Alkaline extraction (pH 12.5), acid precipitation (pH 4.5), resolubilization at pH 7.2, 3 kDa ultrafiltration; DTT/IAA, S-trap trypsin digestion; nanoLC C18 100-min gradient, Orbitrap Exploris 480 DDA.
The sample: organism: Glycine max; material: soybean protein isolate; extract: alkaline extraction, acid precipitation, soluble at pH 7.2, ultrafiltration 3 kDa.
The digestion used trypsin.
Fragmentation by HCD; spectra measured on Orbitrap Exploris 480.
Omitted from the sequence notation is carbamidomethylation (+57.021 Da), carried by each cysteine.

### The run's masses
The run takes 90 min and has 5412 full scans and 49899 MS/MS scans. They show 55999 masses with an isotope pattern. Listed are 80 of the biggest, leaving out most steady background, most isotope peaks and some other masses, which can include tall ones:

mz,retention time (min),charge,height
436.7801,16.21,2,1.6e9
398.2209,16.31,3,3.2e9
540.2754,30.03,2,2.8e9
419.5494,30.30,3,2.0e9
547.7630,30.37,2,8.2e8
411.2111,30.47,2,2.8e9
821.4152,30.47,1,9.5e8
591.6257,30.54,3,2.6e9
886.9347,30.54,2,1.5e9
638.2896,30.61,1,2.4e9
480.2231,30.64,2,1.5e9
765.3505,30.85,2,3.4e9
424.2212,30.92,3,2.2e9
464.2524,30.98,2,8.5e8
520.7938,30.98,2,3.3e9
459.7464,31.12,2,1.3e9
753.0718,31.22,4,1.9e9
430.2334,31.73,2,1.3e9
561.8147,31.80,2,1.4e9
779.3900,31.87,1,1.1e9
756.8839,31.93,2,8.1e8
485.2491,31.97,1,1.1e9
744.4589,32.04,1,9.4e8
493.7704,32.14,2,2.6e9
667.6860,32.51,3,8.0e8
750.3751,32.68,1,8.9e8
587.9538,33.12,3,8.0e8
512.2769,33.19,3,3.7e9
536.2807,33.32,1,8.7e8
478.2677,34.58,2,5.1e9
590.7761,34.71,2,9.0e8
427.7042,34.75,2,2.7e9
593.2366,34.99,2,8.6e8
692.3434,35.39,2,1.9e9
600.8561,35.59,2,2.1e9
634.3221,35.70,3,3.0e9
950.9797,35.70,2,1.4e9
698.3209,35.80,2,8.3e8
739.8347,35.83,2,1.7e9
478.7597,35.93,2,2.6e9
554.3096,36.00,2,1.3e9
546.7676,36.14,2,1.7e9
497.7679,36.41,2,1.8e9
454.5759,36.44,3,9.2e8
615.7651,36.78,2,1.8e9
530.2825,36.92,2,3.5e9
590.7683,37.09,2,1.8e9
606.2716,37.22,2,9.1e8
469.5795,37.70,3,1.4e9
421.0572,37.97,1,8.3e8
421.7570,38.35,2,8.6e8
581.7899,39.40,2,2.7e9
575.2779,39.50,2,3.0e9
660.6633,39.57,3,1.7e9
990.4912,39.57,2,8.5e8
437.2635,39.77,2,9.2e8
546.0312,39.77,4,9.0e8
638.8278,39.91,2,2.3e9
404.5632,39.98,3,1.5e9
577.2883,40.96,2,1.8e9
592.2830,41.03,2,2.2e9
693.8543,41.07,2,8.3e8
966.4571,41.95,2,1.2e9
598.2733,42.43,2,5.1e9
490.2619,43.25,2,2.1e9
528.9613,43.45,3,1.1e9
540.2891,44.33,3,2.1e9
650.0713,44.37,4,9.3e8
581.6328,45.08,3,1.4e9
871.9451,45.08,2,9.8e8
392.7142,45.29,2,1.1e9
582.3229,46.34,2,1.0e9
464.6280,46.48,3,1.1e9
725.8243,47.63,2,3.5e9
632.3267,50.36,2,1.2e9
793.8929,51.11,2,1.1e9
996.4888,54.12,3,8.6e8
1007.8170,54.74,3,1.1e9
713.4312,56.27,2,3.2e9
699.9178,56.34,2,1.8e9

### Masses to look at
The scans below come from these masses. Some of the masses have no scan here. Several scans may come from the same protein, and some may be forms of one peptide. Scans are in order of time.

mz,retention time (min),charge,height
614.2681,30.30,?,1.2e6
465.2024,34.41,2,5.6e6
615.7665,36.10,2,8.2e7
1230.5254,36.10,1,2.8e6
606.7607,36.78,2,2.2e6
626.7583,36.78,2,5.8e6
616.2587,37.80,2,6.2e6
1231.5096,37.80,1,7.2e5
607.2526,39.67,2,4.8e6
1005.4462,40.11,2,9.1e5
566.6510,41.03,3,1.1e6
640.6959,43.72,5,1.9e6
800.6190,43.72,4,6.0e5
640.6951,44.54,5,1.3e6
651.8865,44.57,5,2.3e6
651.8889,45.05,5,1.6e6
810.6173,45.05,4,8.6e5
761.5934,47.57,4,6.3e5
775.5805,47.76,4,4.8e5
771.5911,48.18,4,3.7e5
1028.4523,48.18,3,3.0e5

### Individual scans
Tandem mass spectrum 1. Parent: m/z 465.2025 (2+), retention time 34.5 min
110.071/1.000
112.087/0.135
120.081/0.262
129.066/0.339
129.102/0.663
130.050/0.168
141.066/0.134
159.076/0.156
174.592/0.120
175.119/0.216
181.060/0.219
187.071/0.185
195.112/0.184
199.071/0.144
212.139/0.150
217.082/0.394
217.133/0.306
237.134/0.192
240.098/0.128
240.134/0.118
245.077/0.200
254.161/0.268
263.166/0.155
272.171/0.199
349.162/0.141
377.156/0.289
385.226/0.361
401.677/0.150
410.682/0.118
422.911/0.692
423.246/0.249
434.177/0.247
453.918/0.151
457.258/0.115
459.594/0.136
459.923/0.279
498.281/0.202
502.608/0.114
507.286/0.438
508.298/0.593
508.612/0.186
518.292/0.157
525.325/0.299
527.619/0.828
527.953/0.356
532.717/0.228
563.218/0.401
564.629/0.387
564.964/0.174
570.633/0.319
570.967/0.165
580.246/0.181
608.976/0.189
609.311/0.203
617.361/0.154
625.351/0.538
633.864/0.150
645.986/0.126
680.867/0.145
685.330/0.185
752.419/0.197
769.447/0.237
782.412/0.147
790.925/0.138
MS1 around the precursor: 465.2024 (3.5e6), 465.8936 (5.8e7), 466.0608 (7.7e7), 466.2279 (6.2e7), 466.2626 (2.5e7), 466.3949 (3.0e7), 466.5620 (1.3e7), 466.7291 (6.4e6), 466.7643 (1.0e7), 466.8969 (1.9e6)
Assigned peaks: nothing assigned
Proposed peptide: no peptide assigned

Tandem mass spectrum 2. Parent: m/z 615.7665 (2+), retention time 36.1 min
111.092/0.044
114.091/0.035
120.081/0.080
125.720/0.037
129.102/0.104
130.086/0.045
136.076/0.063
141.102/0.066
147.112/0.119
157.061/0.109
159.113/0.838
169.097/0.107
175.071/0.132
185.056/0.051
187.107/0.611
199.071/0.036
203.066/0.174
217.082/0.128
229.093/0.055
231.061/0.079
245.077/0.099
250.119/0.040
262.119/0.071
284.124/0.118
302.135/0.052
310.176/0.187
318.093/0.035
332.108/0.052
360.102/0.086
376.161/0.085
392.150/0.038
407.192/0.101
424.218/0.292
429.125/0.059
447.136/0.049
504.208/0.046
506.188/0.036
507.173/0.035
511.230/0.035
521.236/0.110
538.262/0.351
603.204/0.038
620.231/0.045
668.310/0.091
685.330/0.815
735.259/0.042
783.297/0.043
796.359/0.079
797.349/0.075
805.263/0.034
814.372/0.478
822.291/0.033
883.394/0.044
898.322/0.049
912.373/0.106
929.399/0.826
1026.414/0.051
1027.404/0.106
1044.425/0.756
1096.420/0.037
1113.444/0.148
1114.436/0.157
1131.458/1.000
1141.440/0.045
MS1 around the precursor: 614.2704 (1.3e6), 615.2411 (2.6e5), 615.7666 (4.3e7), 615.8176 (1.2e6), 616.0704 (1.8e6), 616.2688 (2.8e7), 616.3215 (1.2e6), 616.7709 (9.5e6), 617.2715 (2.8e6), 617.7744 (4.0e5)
Assigned peaks: {"y9": 1131.458, "a2": 159.113, "y7": 929.399, "y5": 685.330, "y8": 1044.425, "b2": 187.107, "y6": 814.372, "y4": 538.262, "y3": 424.218, "y2": 310.176, "internal SD": 203.066, "y9-NH3": 1114.436, "y9-H2O": 1113.444, "internal SD-CO": 175.071, "internal DE-CO": 217.082, "y1": 147.112, "b3-H2O": 284.124, "y4-NH3": 521.236, "b2-H2O": 169.097, "y8-NH3": 1027.404, "y7-NH3": 912.373, "y1-H2O": 129.102, "y3-NH3": 407.192, "internal DE": 245.077, "internal DDE": 360.102, "internal FNN": 376.161, "F immonium": 120.081, "y6-H2O": 796.359, "internal DD": 231.061, "y6-NH3": 797.349, "internal FN": 262.119, "Y immonium": 136.076, "internal NN": 229.093, "b3": 302.135, "y8-H2O": 1026.414, "internal SD-H2O": 185.056, "internal SDDE": 447.136, "y1-NH3": 130.086, "internal DEFN": 506.188, "internal DDEF": 507.173, "internal SDD": 318.093}
Proposed peptide: VSDDEFNNYK
Probability: 99%
Alternative assignments: none
From: Trypsin inhibitor A (KTI3, P01070) (or a close relative)

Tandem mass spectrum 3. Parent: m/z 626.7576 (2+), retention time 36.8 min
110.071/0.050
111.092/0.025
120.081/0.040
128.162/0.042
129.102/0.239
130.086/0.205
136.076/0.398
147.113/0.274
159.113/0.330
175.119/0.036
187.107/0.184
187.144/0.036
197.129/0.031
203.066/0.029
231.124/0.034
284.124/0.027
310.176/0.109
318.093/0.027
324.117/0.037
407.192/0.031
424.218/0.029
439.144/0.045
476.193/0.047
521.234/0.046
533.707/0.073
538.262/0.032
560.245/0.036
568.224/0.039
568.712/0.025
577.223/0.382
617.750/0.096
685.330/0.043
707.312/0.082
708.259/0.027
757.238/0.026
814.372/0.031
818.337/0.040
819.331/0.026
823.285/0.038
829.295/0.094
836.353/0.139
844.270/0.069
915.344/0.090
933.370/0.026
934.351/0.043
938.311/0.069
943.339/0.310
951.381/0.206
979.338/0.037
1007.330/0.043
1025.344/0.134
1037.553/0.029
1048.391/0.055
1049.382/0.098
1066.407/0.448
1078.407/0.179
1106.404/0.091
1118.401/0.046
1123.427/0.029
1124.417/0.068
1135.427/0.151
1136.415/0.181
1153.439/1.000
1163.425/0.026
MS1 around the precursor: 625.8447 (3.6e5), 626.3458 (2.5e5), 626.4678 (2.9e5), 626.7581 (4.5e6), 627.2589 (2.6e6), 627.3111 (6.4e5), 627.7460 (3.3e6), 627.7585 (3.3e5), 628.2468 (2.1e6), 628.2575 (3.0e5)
Compared with scan 2, this peptide measures about 21.98 Da heavier. The peaks in common include that scan's b2, y1, y2, y3, y4 and y5. Shifted by that mass: scan 2's y6 to 836.353, y7 to 951.381, y8 to 1066.407, y9 to 1153.439.
Assigned peaks: {"y9": 1153.439, "y8": 1066.407, "Y immonium": 136.076, "y9^2+": 577.223, "a2": 159.113, "b8": 943.339, "y1": 147.113, "y1-H2O": 129.102, "y7": 951.381, "y1-NH3": 130.086, "b2": 187.107, "y9-NH3": 1136.415, "a9": 1078.407, "y9-H2O": 1135.427, "y6": 836.353, "y2": 310.176, "y8-NH3": 1049.382, "p-H2O^2+": 617.750, "b7": 829.295, "b9": 1106.404, "a8": 915.344, "y8^2+": 533.707, "y8-H2O": 1048.391, "y7^2+": 476.193, "y4-NH3": 521.234, "y7-NH3": 934.351, "y5": 685.330, "y6-H2O": 818.337, "F immonium": 120.081, "y4": 538.262, "y3-NH3": 407.192, "y3": 424.218, "internal SD": 203.066, "b3-H2O": 284.124, "internal SDD": 318.093, "y6-NH3": 819.331, "y7-H2O": 933.370, "y9-NH3^2+": 568.712}
Proposed peptide: VSDDEFNNYK with a sodium ion in place of a proton (+21.982 Da); the site is not settled
Probability: 90%
Alternative assignments: none
From: Trypsin inhibitor A (KTI3, P01070) (or a close relative)

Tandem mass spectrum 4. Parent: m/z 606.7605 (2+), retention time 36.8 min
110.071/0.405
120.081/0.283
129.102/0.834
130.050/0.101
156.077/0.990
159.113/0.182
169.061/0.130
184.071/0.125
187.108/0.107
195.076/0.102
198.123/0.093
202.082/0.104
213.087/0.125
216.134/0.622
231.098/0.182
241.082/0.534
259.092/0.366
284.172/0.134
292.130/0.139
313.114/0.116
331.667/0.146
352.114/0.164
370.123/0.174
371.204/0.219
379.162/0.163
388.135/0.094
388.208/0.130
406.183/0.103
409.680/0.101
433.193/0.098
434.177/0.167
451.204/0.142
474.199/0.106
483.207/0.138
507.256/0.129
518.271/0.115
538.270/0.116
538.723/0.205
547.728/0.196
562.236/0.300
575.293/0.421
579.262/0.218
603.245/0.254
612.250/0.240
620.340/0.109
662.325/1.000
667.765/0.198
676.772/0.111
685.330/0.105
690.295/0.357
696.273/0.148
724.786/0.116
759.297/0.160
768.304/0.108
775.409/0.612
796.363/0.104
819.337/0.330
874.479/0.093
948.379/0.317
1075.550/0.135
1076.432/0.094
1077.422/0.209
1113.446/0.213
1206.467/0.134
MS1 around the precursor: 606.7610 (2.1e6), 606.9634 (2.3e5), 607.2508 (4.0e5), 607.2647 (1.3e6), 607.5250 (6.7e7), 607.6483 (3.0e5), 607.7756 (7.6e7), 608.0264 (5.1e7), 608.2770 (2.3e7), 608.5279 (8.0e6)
Assigned peaks: {"y1-H2O": 129.102, "F immonium": 120.081, "y9": 1113.446, "a2": 159.113, "b2": 187.108, "y5": 685.330, "y6": 796.363}
Proposed peptide: VSDDE(-h2o)FNNYK
Probability: 20%
Alternative assignments: VSD(-h2o)DEFNNYK (confidence 10%); VSDD(-h2o)EFNNYK (confidence 10%); other (confidence 60%)
The site of the modification is ambiguous.
From: Trypsin inhibitor A (KTI3, P01070) (or a close relative), if the peptide is right

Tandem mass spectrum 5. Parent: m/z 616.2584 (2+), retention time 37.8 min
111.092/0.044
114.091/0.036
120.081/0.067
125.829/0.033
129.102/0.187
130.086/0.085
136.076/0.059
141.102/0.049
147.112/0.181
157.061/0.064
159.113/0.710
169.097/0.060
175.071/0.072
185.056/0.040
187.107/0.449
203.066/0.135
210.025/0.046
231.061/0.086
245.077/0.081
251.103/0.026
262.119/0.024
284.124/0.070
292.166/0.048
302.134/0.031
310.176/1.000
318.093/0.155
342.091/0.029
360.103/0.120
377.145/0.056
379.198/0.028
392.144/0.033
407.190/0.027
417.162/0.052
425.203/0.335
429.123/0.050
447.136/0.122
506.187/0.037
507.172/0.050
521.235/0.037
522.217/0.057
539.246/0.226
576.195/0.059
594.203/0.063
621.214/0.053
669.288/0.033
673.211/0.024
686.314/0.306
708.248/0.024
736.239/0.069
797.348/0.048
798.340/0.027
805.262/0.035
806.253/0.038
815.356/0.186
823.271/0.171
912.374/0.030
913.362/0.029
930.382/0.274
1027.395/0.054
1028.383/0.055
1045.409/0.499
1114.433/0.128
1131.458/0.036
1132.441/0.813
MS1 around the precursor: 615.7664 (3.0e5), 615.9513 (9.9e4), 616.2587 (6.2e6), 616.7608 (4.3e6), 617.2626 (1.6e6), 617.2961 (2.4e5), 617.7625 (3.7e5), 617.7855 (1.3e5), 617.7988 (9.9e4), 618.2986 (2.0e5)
Relative to scan 2, the neutral mass is about 0.98 Da heavier. Recurring here: that scan's b2, b3, y1 and y2. Moved by the same mass: scan 2's y3 to 425.203, y4 to 539.246, y5 to 686.314, y6 to 815.356, y7 to 930.382.
Assigned peaks: {"y2": 310.176, "y9": 1132.441, "a2": 159.113, "y8": 1045.409, "b2": 187.107, "y3": 425.203, "y5": 686.314, "y7": 930.382, "y4": 539.246, "y1-H2O": 129.102, "y6": 815.356, "y1": 147.112, "internal SDD": 318.093, "internal SD": 203.066, "y9-H2O": 1114.433, "internal SDDE": 447.136, "internal DDE": 360.103, "internal DD": 231.061, "y1-NH3": 130.086, "internal DE": 245.077, "internal SD-CO": 175.071, "b3-H2O": 284.124, "F immonium": 120.081, "b2-H2O": 169.097, "Y immonium": 136.076, "y4-NH3": 522.217, "internal FNN(deam)": 377.145, "y8-NH3": 1028.383, "y8-H2O": 1027.395, "b4": 417.162, "internal DDEF": 507.172, "y6-H2O": 797.348, "y2-H2O": 292.166, "internal SD-H2O": 185.056, "internal DEFN": 506.187, "y4-H2O": 521.235, "internal DEF": 392.144, "y5-NH3": 669.288, "b3": 302.134, "y7-H2O": 912.374, "y7-NH3": 913.362, "internal DDE-H2O": 342.091, "y3-H2O": 407.190, "internal FN": 262.119}
Proposed peptide: VSDDEFNN(deam)YK
Probability: 99%
Alternative assignments: none
From: Trypsin inhibitor A (KTI3, P01070) (or a close relative)

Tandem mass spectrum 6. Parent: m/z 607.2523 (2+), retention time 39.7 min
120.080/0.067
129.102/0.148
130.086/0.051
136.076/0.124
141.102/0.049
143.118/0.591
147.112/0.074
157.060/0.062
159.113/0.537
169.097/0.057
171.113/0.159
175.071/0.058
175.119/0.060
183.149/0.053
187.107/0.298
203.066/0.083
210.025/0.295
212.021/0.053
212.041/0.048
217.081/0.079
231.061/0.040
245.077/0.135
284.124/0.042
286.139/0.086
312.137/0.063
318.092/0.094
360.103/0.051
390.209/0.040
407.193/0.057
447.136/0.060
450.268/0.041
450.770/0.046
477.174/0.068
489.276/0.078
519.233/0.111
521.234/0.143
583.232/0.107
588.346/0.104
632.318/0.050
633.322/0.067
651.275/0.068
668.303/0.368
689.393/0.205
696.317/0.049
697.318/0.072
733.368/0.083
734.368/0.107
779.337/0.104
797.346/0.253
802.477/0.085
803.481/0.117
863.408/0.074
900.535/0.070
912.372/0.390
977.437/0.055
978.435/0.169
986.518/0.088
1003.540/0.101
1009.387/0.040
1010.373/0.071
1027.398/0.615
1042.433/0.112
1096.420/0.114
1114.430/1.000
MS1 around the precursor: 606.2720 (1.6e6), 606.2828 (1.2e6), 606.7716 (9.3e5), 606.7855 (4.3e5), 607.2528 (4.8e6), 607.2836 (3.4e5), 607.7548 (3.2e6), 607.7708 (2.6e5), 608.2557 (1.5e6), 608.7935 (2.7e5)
Relative to scan 2, this peptide measures about 17.03 Da lighter. Shared peaks include that scan's b2 and y1. Shifted by that mass: scan 2's y3 to 407.193, y4 to 521.234, y5 to 668.303, y6 to 797.346, y7 to 912.372.
Assigned peaks: {"y9": 1114.430, "y8": 1027.398, "a2": 159.113, "y7": 912.372, "y5": 668.303, "b2": 187.107, "y6": 797.346, "y1-H2O": 129.102, "y4": 521.234, "internal DE": 245.077, "Y immonium": 136.076, "y9-H2O": 1096.420, "y6-H2O": 779.337, "internal SDD": 318.092, "internal SD": 203.066, "internal DE-CO": 217.081, "y1": 147.112, "y8-NH3": 1010.373, "y5-NH3": 651.275, "F immonium": 120.080, "internal SDDE": 447.136, "internal SD-CO": 175.071, "y3": 407.193, "b2-H2O": 169.097, "internal DDE": 360.103, "y1-NH3": 130.086, "b3-H2O": 284.124, "y8-H2O": 1009.387, "internal DD": 231.061}
Proposed peptide: VSDDEFNN(-nh3)YK
Probability: 50%
Alternative assignments: VSDDEFN(-nh3)NYK (confidence 20%); other (confidence 30%)
The site of the modification is ambiguous.
From: Trypsin inhibitor A (KTI3, P01070) (or a close relative), if the peptide is right

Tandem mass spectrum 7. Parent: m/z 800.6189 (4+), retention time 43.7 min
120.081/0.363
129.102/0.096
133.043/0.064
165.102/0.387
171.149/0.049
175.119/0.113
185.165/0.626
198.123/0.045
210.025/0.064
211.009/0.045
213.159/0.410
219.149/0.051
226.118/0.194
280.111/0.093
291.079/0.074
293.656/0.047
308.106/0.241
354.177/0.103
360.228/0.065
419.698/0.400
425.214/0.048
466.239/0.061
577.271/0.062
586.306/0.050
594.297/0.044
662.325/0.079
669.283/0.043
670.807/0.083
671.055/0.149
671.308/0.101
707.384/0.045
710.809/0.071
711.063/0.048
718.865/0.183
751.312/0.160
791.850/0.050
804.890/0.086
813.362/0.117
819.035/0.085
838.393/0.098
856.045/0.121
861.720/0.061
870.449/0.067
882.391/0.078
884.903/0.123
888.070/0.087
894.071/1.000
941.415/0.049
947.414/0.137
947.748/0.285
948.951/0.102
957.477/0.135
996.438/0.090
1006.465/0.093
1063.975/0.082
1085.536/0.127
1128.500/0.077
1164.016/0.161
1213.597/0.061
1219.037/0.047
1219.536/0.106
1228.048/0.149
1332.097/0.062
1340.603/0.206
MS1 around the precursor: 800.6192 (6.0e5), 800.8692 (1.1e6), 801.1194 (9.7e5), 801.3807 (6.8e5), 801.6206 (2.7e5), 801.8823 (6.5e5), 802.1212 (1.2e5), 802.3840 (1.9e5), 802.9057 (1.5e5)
Assigned peaks: {"y24^3+": 894.071, "a2": 185.165, "b2": 213.159, "y7^2+": 419.698, "F immonium": 120.081, "y25^3+ 13C": 947.748, "internal FC": 308.106, "y24^2+": 1340.603, "internal PQ": 226.118, "y13^2+": 718.865, "y21^2+": 1164.016, "y22^2+": 1228.048, "y25^3+": 947.414, "y16^2+": 884.903, "y1": 175.119, "y22-NH3^2+": 1219.536, "internal PQQ": 354.177, "y17^2+": 948.951, "y18^3+": 671.308, "y7": 838.393, "y18^2+": 1006.465, "internal FC-CO": 280.111, "y26^3+": 996.438, "y15^2+": 804.890, "y22^3+": 819.035, "y19^2+": 1063.975, "y12^2+": 662.325, "y20^2+": 1128.500, "y25^4+": 710.809, "b3": 360.228, "C(cam) immonium": 133.043, "y10^2+": 577.271, "y24-NH3^2+": 1332.097, "y23^3+": 861.720, "y5": 586.306, "internal PQQA": 425.214, "y25^4+ 13C": 711.063, "y22-H2O^2+": 1219.037, "y5^2+": 293.656, "internal PQ-CO": 198.123, "internal PQQAED": 669.283}
Proposed peptide: LVFCPQQAEDDKCGDIGISIDHDDGT(-h2o)RR
Probability: 55%
Alternative assignments: LVFCPQQAEDDKCGDIGISIDHDD(-h2o)GTRR (confidence 30%); other (confidence 15%)
The site of the modification is ambiguous.
From: Trypsin inhibitor A (KTI3, P01070)

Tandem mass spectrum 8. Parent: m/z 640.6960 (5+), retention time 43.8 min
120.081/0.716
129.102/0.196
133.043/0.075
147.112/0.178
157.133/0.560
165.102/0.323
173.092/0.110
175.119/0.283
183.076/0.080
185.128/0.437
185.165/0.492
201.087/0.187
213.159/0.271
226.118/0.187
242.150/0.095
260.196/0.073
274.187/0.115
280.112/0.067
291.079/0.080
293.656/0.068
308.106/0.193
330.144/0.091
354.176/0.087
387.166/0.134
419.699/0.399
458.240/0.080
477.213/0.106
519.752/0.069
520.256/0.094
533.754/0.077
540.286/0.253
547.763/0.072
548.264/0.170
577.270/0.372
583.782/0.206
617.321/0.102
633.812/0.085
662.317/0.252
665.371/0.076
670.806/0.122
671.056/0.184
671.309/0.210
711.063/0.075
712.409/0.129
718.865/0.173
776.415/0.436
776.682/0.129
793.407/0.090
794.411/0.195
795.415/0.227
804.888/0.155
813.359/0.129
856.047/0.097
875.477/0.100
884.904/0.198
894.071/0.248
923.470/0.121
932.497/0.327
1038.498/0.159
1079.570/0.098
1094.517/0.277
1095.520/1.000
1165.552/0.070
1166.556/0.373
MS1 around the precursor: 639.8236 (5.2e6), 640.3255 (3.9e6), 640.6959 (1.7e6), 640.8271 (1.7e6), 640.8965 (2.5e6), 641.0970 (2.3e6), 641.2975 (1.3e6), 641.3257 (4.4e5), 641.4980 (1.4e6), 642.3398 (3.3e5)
Assigned peaks: {"F immonium": 120.081, "a2": 185.165, "y7^2+": 419.699, "y10^2+": 577.270, "y1": 175.119, "b2": 213.159, "y12^2+": 662.317, "y24^3+": 894.071, "y18^3+": 671.309, "y16^2+": 884.904, "y13^2+": 718.865, "y15^2+": 804.888, "y8^2+": 477.213, "b4": 520.256, "internal PQQ": 354.176, "y11^2+": 633.812, "y9^2+": 533.754, "C(cam) immonium": 133.043, "y5^2+": 293.656}
Proposed peptide: LVFCPQQAEDDKCGDIGISIDHDDGT(-h2o)RR
Probability: 50%
Alternative assignments: LVFCPQQAEDDKCGDIGISIDHDD(-h2o)GTRR (confidence 30%); LVFCPQQAEDDKCGDIGISIDHD(-h2o)DGTRR (confidence 10%); other (confidence 10%)
The site of the modification is ambiguous.
From: Trypsin inhibitor A (KTI3, P01070)

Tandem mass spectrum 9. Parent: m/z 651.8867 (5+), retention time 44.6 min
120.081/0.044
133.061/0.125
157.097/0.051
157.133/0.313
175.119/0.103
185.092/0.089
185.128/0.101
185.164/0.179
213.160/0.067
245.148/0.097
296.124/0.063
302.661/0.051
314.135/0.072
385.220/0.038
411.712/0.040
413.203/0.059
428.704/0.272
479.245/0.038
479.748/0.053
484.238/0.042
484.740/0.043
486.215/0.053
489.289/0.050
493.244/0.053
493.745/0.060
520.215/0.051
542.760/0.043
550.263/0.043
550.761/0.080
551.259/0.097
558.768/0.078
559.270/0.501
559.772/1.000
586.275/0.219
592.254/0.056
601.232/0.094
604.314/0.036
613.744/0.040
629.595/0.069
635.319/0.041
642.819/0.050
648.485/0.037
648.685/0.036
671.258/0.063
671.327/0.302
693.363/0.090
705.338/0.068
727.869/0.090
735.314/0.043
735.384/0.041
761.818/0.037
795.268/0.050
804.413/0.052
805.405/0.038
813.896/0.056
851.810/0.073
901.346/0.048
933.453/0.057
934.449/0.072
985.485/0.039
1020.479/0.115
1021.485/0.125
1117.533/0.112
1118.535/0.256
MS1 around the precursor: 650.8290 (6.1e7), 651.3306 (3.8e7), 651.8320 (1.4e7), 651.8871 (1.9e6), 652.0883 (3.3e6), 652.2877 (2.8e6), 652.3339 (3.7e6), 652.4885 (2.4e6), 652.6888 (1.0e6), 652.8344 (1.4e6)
Assigned peaks: {"y12^2+": 671.327, "y7^2+": 428.704, "y10^2+": 586.275, "a2": 185.164, "y1": 175.119, "y4^2+": 245.148, "y13^2+": 727.869, "b2": 213.160, "y15^2+": 813.896, "y8^2+": 486.215, "y5^2+": 302.661, "y4": 489.289, "y11^2+": 642.819, "b15^2+": 901.346, "F immonium": 120.081, "y9^2+": 542.760, "p-NH3^5+": 648.485, "y5": 604.314, "p-NH3^5+ 13C": 648.685}
Proposed peptide: LVFCPQQAEDDKCGDIGISIDHDDGTRR with a calcium ion in place of two protons (+37.947 Da); the site is not settled
Probability: 40%
Alternative assignments: other (confidence 60%)
From: Trypsin inhibitor A (KTI3, P01070), if the peptide is right

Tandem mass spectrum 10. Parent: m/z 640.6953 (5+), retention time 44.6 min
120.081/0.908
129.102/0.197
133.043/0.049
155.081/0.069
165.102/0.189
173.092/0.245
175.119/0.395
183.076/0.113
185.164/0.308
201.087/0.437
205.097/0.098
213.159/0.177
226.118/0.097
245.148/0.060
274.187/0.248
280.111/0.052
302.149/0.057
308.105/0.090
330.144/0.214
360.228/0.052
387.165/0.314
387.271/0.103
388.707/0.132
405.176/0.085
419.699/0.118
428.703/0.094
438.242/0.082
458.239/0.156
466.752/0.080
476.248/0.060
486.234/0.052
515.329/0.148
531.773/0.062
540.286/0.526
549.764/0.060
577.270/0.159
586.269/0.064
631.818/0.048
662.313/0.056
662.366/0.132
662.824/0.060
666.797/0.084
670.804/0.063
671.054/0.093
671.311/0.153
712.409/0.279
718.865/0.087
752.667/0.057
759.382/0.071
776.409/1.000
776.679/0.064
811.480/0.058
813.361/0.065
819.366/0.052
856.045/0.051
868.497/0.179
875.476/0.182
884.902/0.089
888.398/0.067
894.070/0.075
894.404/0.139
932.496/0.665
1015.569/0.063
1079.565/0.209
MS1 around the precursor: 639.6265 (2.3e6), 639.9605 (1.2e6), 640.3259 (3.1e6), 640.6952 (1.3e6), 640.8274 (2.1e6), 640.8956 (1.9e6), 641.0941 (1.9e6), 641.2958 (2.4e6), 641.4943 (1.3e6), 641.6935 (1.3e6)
Assigned peaks: nothing assigned
Proposed peptide: none found

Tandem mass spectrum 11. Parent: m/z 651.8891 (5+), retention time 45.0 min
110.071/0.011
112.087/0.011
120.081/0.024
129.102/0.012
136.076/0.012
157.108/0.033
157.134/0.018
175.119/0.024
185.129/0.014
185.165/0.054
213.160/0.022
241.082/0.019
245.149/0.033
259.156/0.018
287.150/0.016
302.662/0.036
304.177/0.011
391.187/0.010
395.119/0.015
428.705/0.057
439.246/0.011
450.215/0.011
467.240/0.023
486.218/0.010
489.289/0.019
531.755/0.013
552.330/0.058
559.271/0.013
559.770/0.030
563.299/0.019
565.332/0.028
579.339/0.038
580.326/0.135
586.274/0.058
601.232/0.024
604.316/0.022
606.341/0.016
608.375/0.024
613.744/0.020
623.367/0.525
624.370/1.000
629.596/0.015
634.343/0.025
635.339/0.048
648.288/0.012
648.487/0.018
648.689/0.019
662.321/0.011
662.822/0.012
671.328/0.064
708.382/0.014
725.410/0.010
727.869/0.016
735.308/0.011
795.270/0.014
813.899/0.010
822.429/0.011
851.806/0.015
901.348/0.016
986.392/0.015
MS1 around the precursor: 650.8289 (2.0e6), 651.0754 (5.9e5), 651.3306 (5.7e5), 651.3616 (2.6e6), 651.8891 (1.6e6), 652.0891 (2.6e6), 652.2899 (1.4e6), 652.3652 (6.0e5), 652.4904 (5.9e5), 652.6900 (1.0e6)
Assigned peaks: {"y12^2+": 671.328, "y10^2+": 586.274, "y7^2+": 428.705, "a2": 185.165, "y5^2+": 302.662, "y1-H2O": 157.108, "y4^2+": 245.149, "y1": 175.119, "F immonium": 120.081, "b2": 213.160, "y5": 604.316, "p-NH3^5+ 13C": 648.689, "y4": 489.289, "p-NH3^5+": 648.487, "y13^2+": 727.869, "b15^2+": 901.348, "b17^2+": 986.392, "y12-NH3^2+": 662.822, "p-H2O^5+": 648.288, "H immonium": 110.071, "R-NH3 immonium": 112.087, "y12-H2O^2+": 662.321, "b12^2+": 735.308, "y15^2+": 813.899, "y10^3+": 391.187, "y8^2+": 486.218}
Proposed peptide: LVFCPQQAEDDKCGDIGISIDHDDGTRR plus a potassium ion in place of a proton (+37.956 Da), site not determined
Probability: 40%
Alternative assignments: other (confidence 60%)
From: Trypsin inhibitor A (KTI3, P01070), if the peptide is right

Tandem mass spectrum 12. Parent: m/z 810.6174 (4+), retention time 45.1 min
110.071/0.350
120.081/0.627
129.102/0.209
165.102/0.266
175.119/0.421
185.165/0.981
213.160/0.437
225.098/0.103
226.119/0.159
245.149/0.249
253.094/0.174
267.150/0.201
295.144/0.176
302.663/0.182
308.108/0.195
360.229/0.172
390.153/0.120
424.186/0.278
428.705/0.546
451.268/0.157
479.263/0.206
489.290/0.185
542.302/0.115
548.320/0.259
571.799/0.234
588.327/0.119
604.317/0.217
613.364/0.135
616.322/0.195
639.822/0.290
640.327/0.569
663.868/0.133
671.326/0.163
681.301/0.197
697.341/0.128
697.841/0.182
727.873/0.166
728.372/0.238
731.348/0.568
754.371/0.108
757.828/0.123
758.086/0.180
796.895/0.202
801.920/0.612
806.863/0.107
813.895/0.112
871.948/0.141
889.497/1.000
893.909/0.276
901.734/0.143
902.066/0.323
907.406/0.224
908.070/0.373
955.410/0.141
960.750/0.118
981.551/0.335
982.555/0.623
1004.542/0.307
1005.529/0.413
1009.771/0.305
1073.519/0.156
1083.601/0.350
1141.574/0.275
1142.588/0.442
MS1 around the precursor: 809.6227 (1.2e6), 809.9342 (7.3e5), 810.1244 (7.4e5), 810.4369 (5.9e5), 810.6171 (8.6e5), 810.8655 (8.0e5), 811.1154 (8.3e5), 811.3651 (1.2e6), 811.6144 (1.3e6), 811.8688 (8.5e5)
Assigned peaks: {"a2": 185.165, "F immonium": 120.081, "y7^2+": 428.705, "b2": 213.160, "y1": 175.119, "H immonium": 110.071, "y26^3+": 1009.771, "y16^2+": 893.909, "y4^2+": 245.149, "y13^2+ 13C": 728.372, "y24^3+": 907.406, "y5": 604.317, "y4": 489.290, "y5^2+": 302.663, "b3": 360.229, "y13^2+": 727.873, "y12^2+": 671.326, "b9": 1073.519, "y25^3+": 960.750, "y15^2+": 813.895}
Proposed peptide: LVFCPQQAEDDKCGDIGISIDHDDGTRR with a sodium ion in place of a proton (+21.982 Da); the site is not settled
Probability: 40%
Alternative assignments: other (confidence 60%)
From: Trypsin inhibitor A (KTI3, P01070), if the peptide is right

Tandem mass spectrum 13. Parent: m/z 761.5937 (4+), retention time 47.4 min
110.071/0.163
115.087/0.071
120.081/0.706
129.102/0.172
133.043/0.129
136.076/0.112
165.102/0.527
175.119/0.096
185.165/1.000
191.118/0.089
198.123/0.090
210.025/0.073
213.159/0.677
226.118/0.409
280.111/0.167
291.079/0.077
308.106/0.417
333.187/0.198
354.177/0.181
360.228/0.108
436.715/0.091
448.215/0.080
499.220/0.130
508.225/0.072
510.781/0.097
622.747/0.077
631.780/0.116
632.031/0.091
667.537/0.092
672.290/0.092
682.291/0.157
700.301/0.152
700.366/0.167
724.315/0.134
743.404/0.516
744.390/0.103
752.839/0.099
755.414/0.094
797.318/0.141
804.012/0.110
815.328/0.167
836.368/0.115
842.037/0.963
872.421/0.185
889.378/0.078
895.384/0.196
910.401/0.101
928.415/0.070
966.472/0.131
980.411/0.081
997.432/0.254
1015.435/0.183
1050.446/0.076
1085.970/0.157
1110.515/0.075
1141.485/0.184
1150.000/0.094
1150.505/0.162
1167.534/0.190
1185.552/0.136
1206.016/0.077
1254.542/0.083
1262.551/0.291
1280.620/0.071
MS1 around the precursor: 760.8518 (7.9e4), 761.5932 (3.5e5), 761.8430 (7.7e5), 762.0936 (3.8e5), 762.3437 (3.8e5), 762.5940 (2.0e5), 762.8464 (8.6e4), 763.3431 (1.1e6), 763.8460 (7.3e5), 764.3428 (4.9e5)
Assigned peaks: nothing assigned
Proposed peptide: unassigned

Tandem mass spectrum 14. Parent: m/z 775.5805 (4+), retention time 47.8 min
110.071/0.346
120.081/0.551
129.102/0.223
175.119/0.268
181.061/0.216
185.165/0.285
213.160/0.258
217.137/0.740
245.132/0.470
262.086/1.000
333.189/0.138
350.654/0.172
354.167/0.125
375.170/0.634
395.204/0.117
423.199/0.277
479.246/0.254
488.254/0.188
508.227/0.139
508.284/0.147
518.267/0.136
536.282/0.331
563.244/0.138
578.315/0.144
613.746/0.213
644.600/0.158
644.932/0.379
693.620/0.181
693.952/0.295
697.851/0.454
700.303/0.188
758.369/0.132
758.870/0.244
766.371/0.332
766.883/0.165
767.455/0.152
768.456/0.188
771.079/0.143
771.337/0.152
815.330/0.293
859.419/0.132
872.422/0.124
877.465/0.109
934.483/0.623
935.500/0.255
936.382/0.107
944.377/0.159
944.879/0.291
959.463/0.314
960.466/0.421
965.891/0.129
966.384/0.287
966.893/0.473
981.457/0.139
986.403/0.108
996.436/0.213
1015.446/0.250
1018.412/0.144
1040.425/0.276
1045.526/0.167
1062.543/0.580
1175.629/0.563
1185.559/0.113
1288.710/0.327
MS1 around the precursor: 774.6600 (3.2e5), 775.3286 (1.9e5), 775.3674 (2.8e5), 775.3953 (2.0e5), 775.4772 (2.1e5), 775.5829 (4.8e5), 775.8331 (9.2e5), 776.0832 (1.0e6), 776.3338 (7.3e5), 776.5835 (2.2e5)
Assigned peaks: {"F immonium": 120.081, "H immonium": 110.071, "y7": 815.330, "a2": 185.165, "y1": 175.119, "b2": 213.160, "y9": 1015.446, "y6": 700.303, "y6^2+": 350.654, "p-H2O^4+": 771.079, "y9^2+": 508.227, "y3": 333.189, "y5": 563.244, "y11": 1185.559, "b17^2+": 986.403}
Proposed peptide: LVFCPQQAEDDKCGDIGISIDHDDGTR and a calcium ion in place of two protons (+37.947 Da), position not fixed by the fragments
Probability: 40%
Alternative assignments: other (confidence 60%)
From: Trypsin inhibitor A (KTI3, P01070), if the peptide is right

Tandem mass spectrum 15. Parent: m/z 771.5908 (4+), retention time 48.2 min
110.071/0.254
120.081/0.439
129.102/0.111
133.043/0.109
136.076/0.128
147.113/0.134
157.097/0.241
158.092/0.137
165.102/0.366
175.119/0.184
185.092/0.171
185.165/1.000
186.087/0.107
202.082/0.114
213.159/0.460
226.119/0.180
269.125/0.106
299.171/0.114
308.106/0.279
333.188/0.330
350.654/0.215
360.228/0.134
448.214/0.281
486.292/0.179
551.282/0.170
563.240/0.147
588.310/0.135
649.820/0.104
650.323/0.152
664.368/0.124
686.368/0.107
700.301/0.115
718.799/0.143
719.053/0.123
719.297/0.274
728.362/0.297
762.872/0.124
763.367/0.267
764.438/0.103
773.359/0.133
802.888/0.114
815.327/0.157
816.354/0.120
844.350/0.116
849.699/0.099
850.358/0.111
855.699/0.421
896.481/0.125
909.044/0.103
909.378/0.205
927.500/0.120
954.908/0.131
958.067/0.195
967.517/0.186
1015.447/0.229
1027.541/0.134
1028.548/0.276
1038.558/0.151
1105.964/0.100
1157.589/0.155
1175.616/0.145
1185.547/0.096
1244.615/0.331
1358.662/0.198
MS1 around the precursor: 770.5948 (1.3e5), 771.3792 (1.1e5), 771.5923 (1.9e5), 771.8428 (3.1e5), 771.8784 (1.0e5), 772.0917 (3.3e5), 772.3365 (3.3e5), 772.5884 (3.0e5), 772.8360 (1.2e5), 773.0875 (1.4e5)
Assigned peaks: {"a2": 185.165, "b2": 213.159, "F immonium": 120.081, "y3": 333.188, "y4": 448.214, "H immonium": 110.071, "y9": 1015.447, "y6^2+": 350.654, "y1": 175.119, "y7": 815.327, "y12^2+ 13C": 650.323, "y5": 563.240, "y1-NH3": 158.092, "b3": 360.228, "y6": 700.301, "C(cam) immonium": 133.043, "y12^2+": 649.820, "y20^2+": 1105.964, "y11": 1185.547}
Proposed peptide: LVFCPQQAEDDKCGDIGISIDHDDGTR and a sodium ion in place of a proton (+21.982 Da), position not fixed by the fragments
Probability: 40%
Alternative assignments: other (confidence 60%)
From: Trypsin inhibitor A (KTI3, P01070), if the peptide is right

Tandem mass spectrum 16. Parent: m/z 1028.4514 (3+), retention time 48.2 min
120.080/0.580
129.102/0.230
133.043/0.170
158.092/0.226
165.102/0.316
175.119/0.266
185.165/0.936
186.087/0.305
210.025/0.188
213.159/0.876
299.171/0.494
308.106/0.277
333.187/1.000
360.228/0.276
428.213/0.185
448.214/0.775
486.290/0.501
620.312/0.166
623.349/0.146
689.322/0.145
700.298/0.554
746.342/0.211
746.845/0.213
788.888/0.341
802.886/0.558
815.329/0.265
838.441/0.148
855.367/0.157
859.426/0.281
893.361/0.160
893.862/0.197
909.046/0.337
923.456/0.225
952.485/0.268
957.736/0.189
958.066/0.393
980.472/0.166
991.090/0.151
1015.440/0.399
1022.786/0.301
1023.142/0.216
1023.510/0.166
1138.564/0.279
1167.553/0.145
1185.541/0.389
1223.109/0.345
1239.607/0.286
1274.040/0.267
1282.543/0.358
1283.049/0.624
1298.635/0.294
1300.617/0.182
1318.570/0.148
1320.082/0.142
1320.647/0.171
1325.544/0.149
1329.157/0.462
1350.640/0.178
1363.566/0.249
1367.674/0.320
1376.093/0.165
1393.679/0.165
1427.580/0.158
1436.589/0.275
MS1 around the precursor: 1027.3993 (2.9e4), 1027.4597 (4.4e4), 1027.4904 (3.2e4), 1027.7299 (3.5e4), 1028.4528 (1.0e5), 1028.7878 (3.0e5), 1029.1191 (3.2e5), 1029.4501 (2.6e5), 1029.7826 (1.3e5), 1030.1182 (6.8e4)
Assigned peaks: {"y3": 333.187, "a2": 185.165, "b2": 213.159, "y4": 448.214, "y23^2+ 13C": 1283.049, "F immonium": 120.080, "y6": 700.298, "y9": 1015.440, "y25^3+ 13C": 958.066, "y11": 1185.541, "y23^2+": 1282.543, "p-NH3^3+": 1022.786, "y12": 1298.635, "internal FC": 308.106, "b3": 360.228, "y23-NH3^2+": 1274.040, "y1": 175.119, "y7": 815.329, "y1-NH3": 158.092, "b15^2+ 13C": 893.862, "y25^3+": 957.736, "C(cam) immonium": 133.043, "b24^2+": 1376.093, "b15^2+": 893.361, "y25-NH3^2+": 1427.580, "b11": 1325.544, "b23^2+": 1318.570}
Proposed peptide: LVFCPQQAEDDKCGDIGISIDHDDGTR plus a sodium ion in place of a proton (+21.982 Da), site not determined
Probability: 40%
Alternative assignments: other (confidence 60%)
From: Trypsin inhibitor A (KTI3, P01070), if the peptide is right

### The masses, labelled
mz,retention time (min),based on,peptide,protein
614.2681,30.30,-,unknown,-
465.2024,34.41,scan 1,unknown,-
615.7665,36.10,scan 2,VSDDEFNNYK,KTI3 (or a close relative)
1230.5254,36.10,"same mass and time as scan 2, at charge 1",VSDDEFNNYK,KTI3 (or a close relative)
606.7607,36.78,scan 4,VSDDE(-h2o)FNNYK (only a guess),"KTI3 (or a close relative), if the peptide is right"
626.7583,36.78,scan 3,VSDDEFNNYK with a sodium ion in place of a proton (+21.982 Da) (unlocalised),KTI3 (or a close relative)
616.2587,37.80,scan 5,VSDDEFNN(deam)YK,KTI3 (or a close relative)
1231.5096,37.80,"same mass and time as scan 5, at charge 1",VSDDEFNN(deam)YK,KTI3 (or a close relative)
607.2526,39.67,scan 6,VSDDEFNN(-nh3)YK (uncertain),"KTI3 (or a close relative), if the peptide is right"
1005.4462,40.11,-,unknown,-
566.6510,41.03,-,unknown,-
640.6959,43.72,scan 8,LVFCPQQAEDDKCGDIGISIDHDDGT(-h2o)RR (site uncertain),KTI3
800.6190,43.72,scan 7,LVFCPQQAEDDKCGDIGISIDHDDGT(-h2o)RR (site uncertain),KTI3
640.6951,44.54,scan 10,unknown,-
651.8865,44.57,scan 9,LVFCPQQAEDDKCGDIGISIDHDDGTRR + a calcium ion in place of two protons (+37.947 Da) (site open) (only a guess),"KTI3, if the peptide is right"
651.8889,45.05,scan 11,LVFCPQQAEDDKCGDIGISIDHDDGTRR with a potassium ion in place of a proton (+37.956 Da) (unlocalised) (only a guess),"KTI3, if the peptide is right"
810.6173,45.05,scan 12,"LVFCPQQAEDDKCGDIGISIDHDDGTRR plus a sodium ion in place of a proton (+21.982 Da), site not determined (only a guess)","KTI3, if the peptide is right"
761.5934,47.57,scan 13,unknown,-
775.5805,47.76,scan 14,LVFCPQQAEDDKCGDIGISIDHDDGTR + a calcium ion in place of two protons (+37.947 Da) (site open) (only a guess),"KTI3, if the peptide is right"
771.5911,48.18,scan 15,"LVFCPQQAEDDKCGDIGISIDHDDGTR and a sodium ion in place of a proton (+21.982 Da), position not fixed by the fragments (only a guess)","KTI3, if the peptide is right"
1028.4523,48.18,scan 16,LVFCPQQAEDDKCGDIGISIDHDDGTR with a sodium ion in place of a proton (+21.982 Da) (unlocalised) (only a guess),"KTI3, if the peptide is right"

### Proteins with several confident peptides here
- Scans 2, 3, 5, 7 and 8: 2 peptides of Trypsin inhibitor A (KTI3, P01070). These scans cover residues 147-184 of its 216 residues. 1 of the peptides could also come from a close relative. Scans 4, 6, 9, 11, 12, 14, 15 and 16 may belong here too.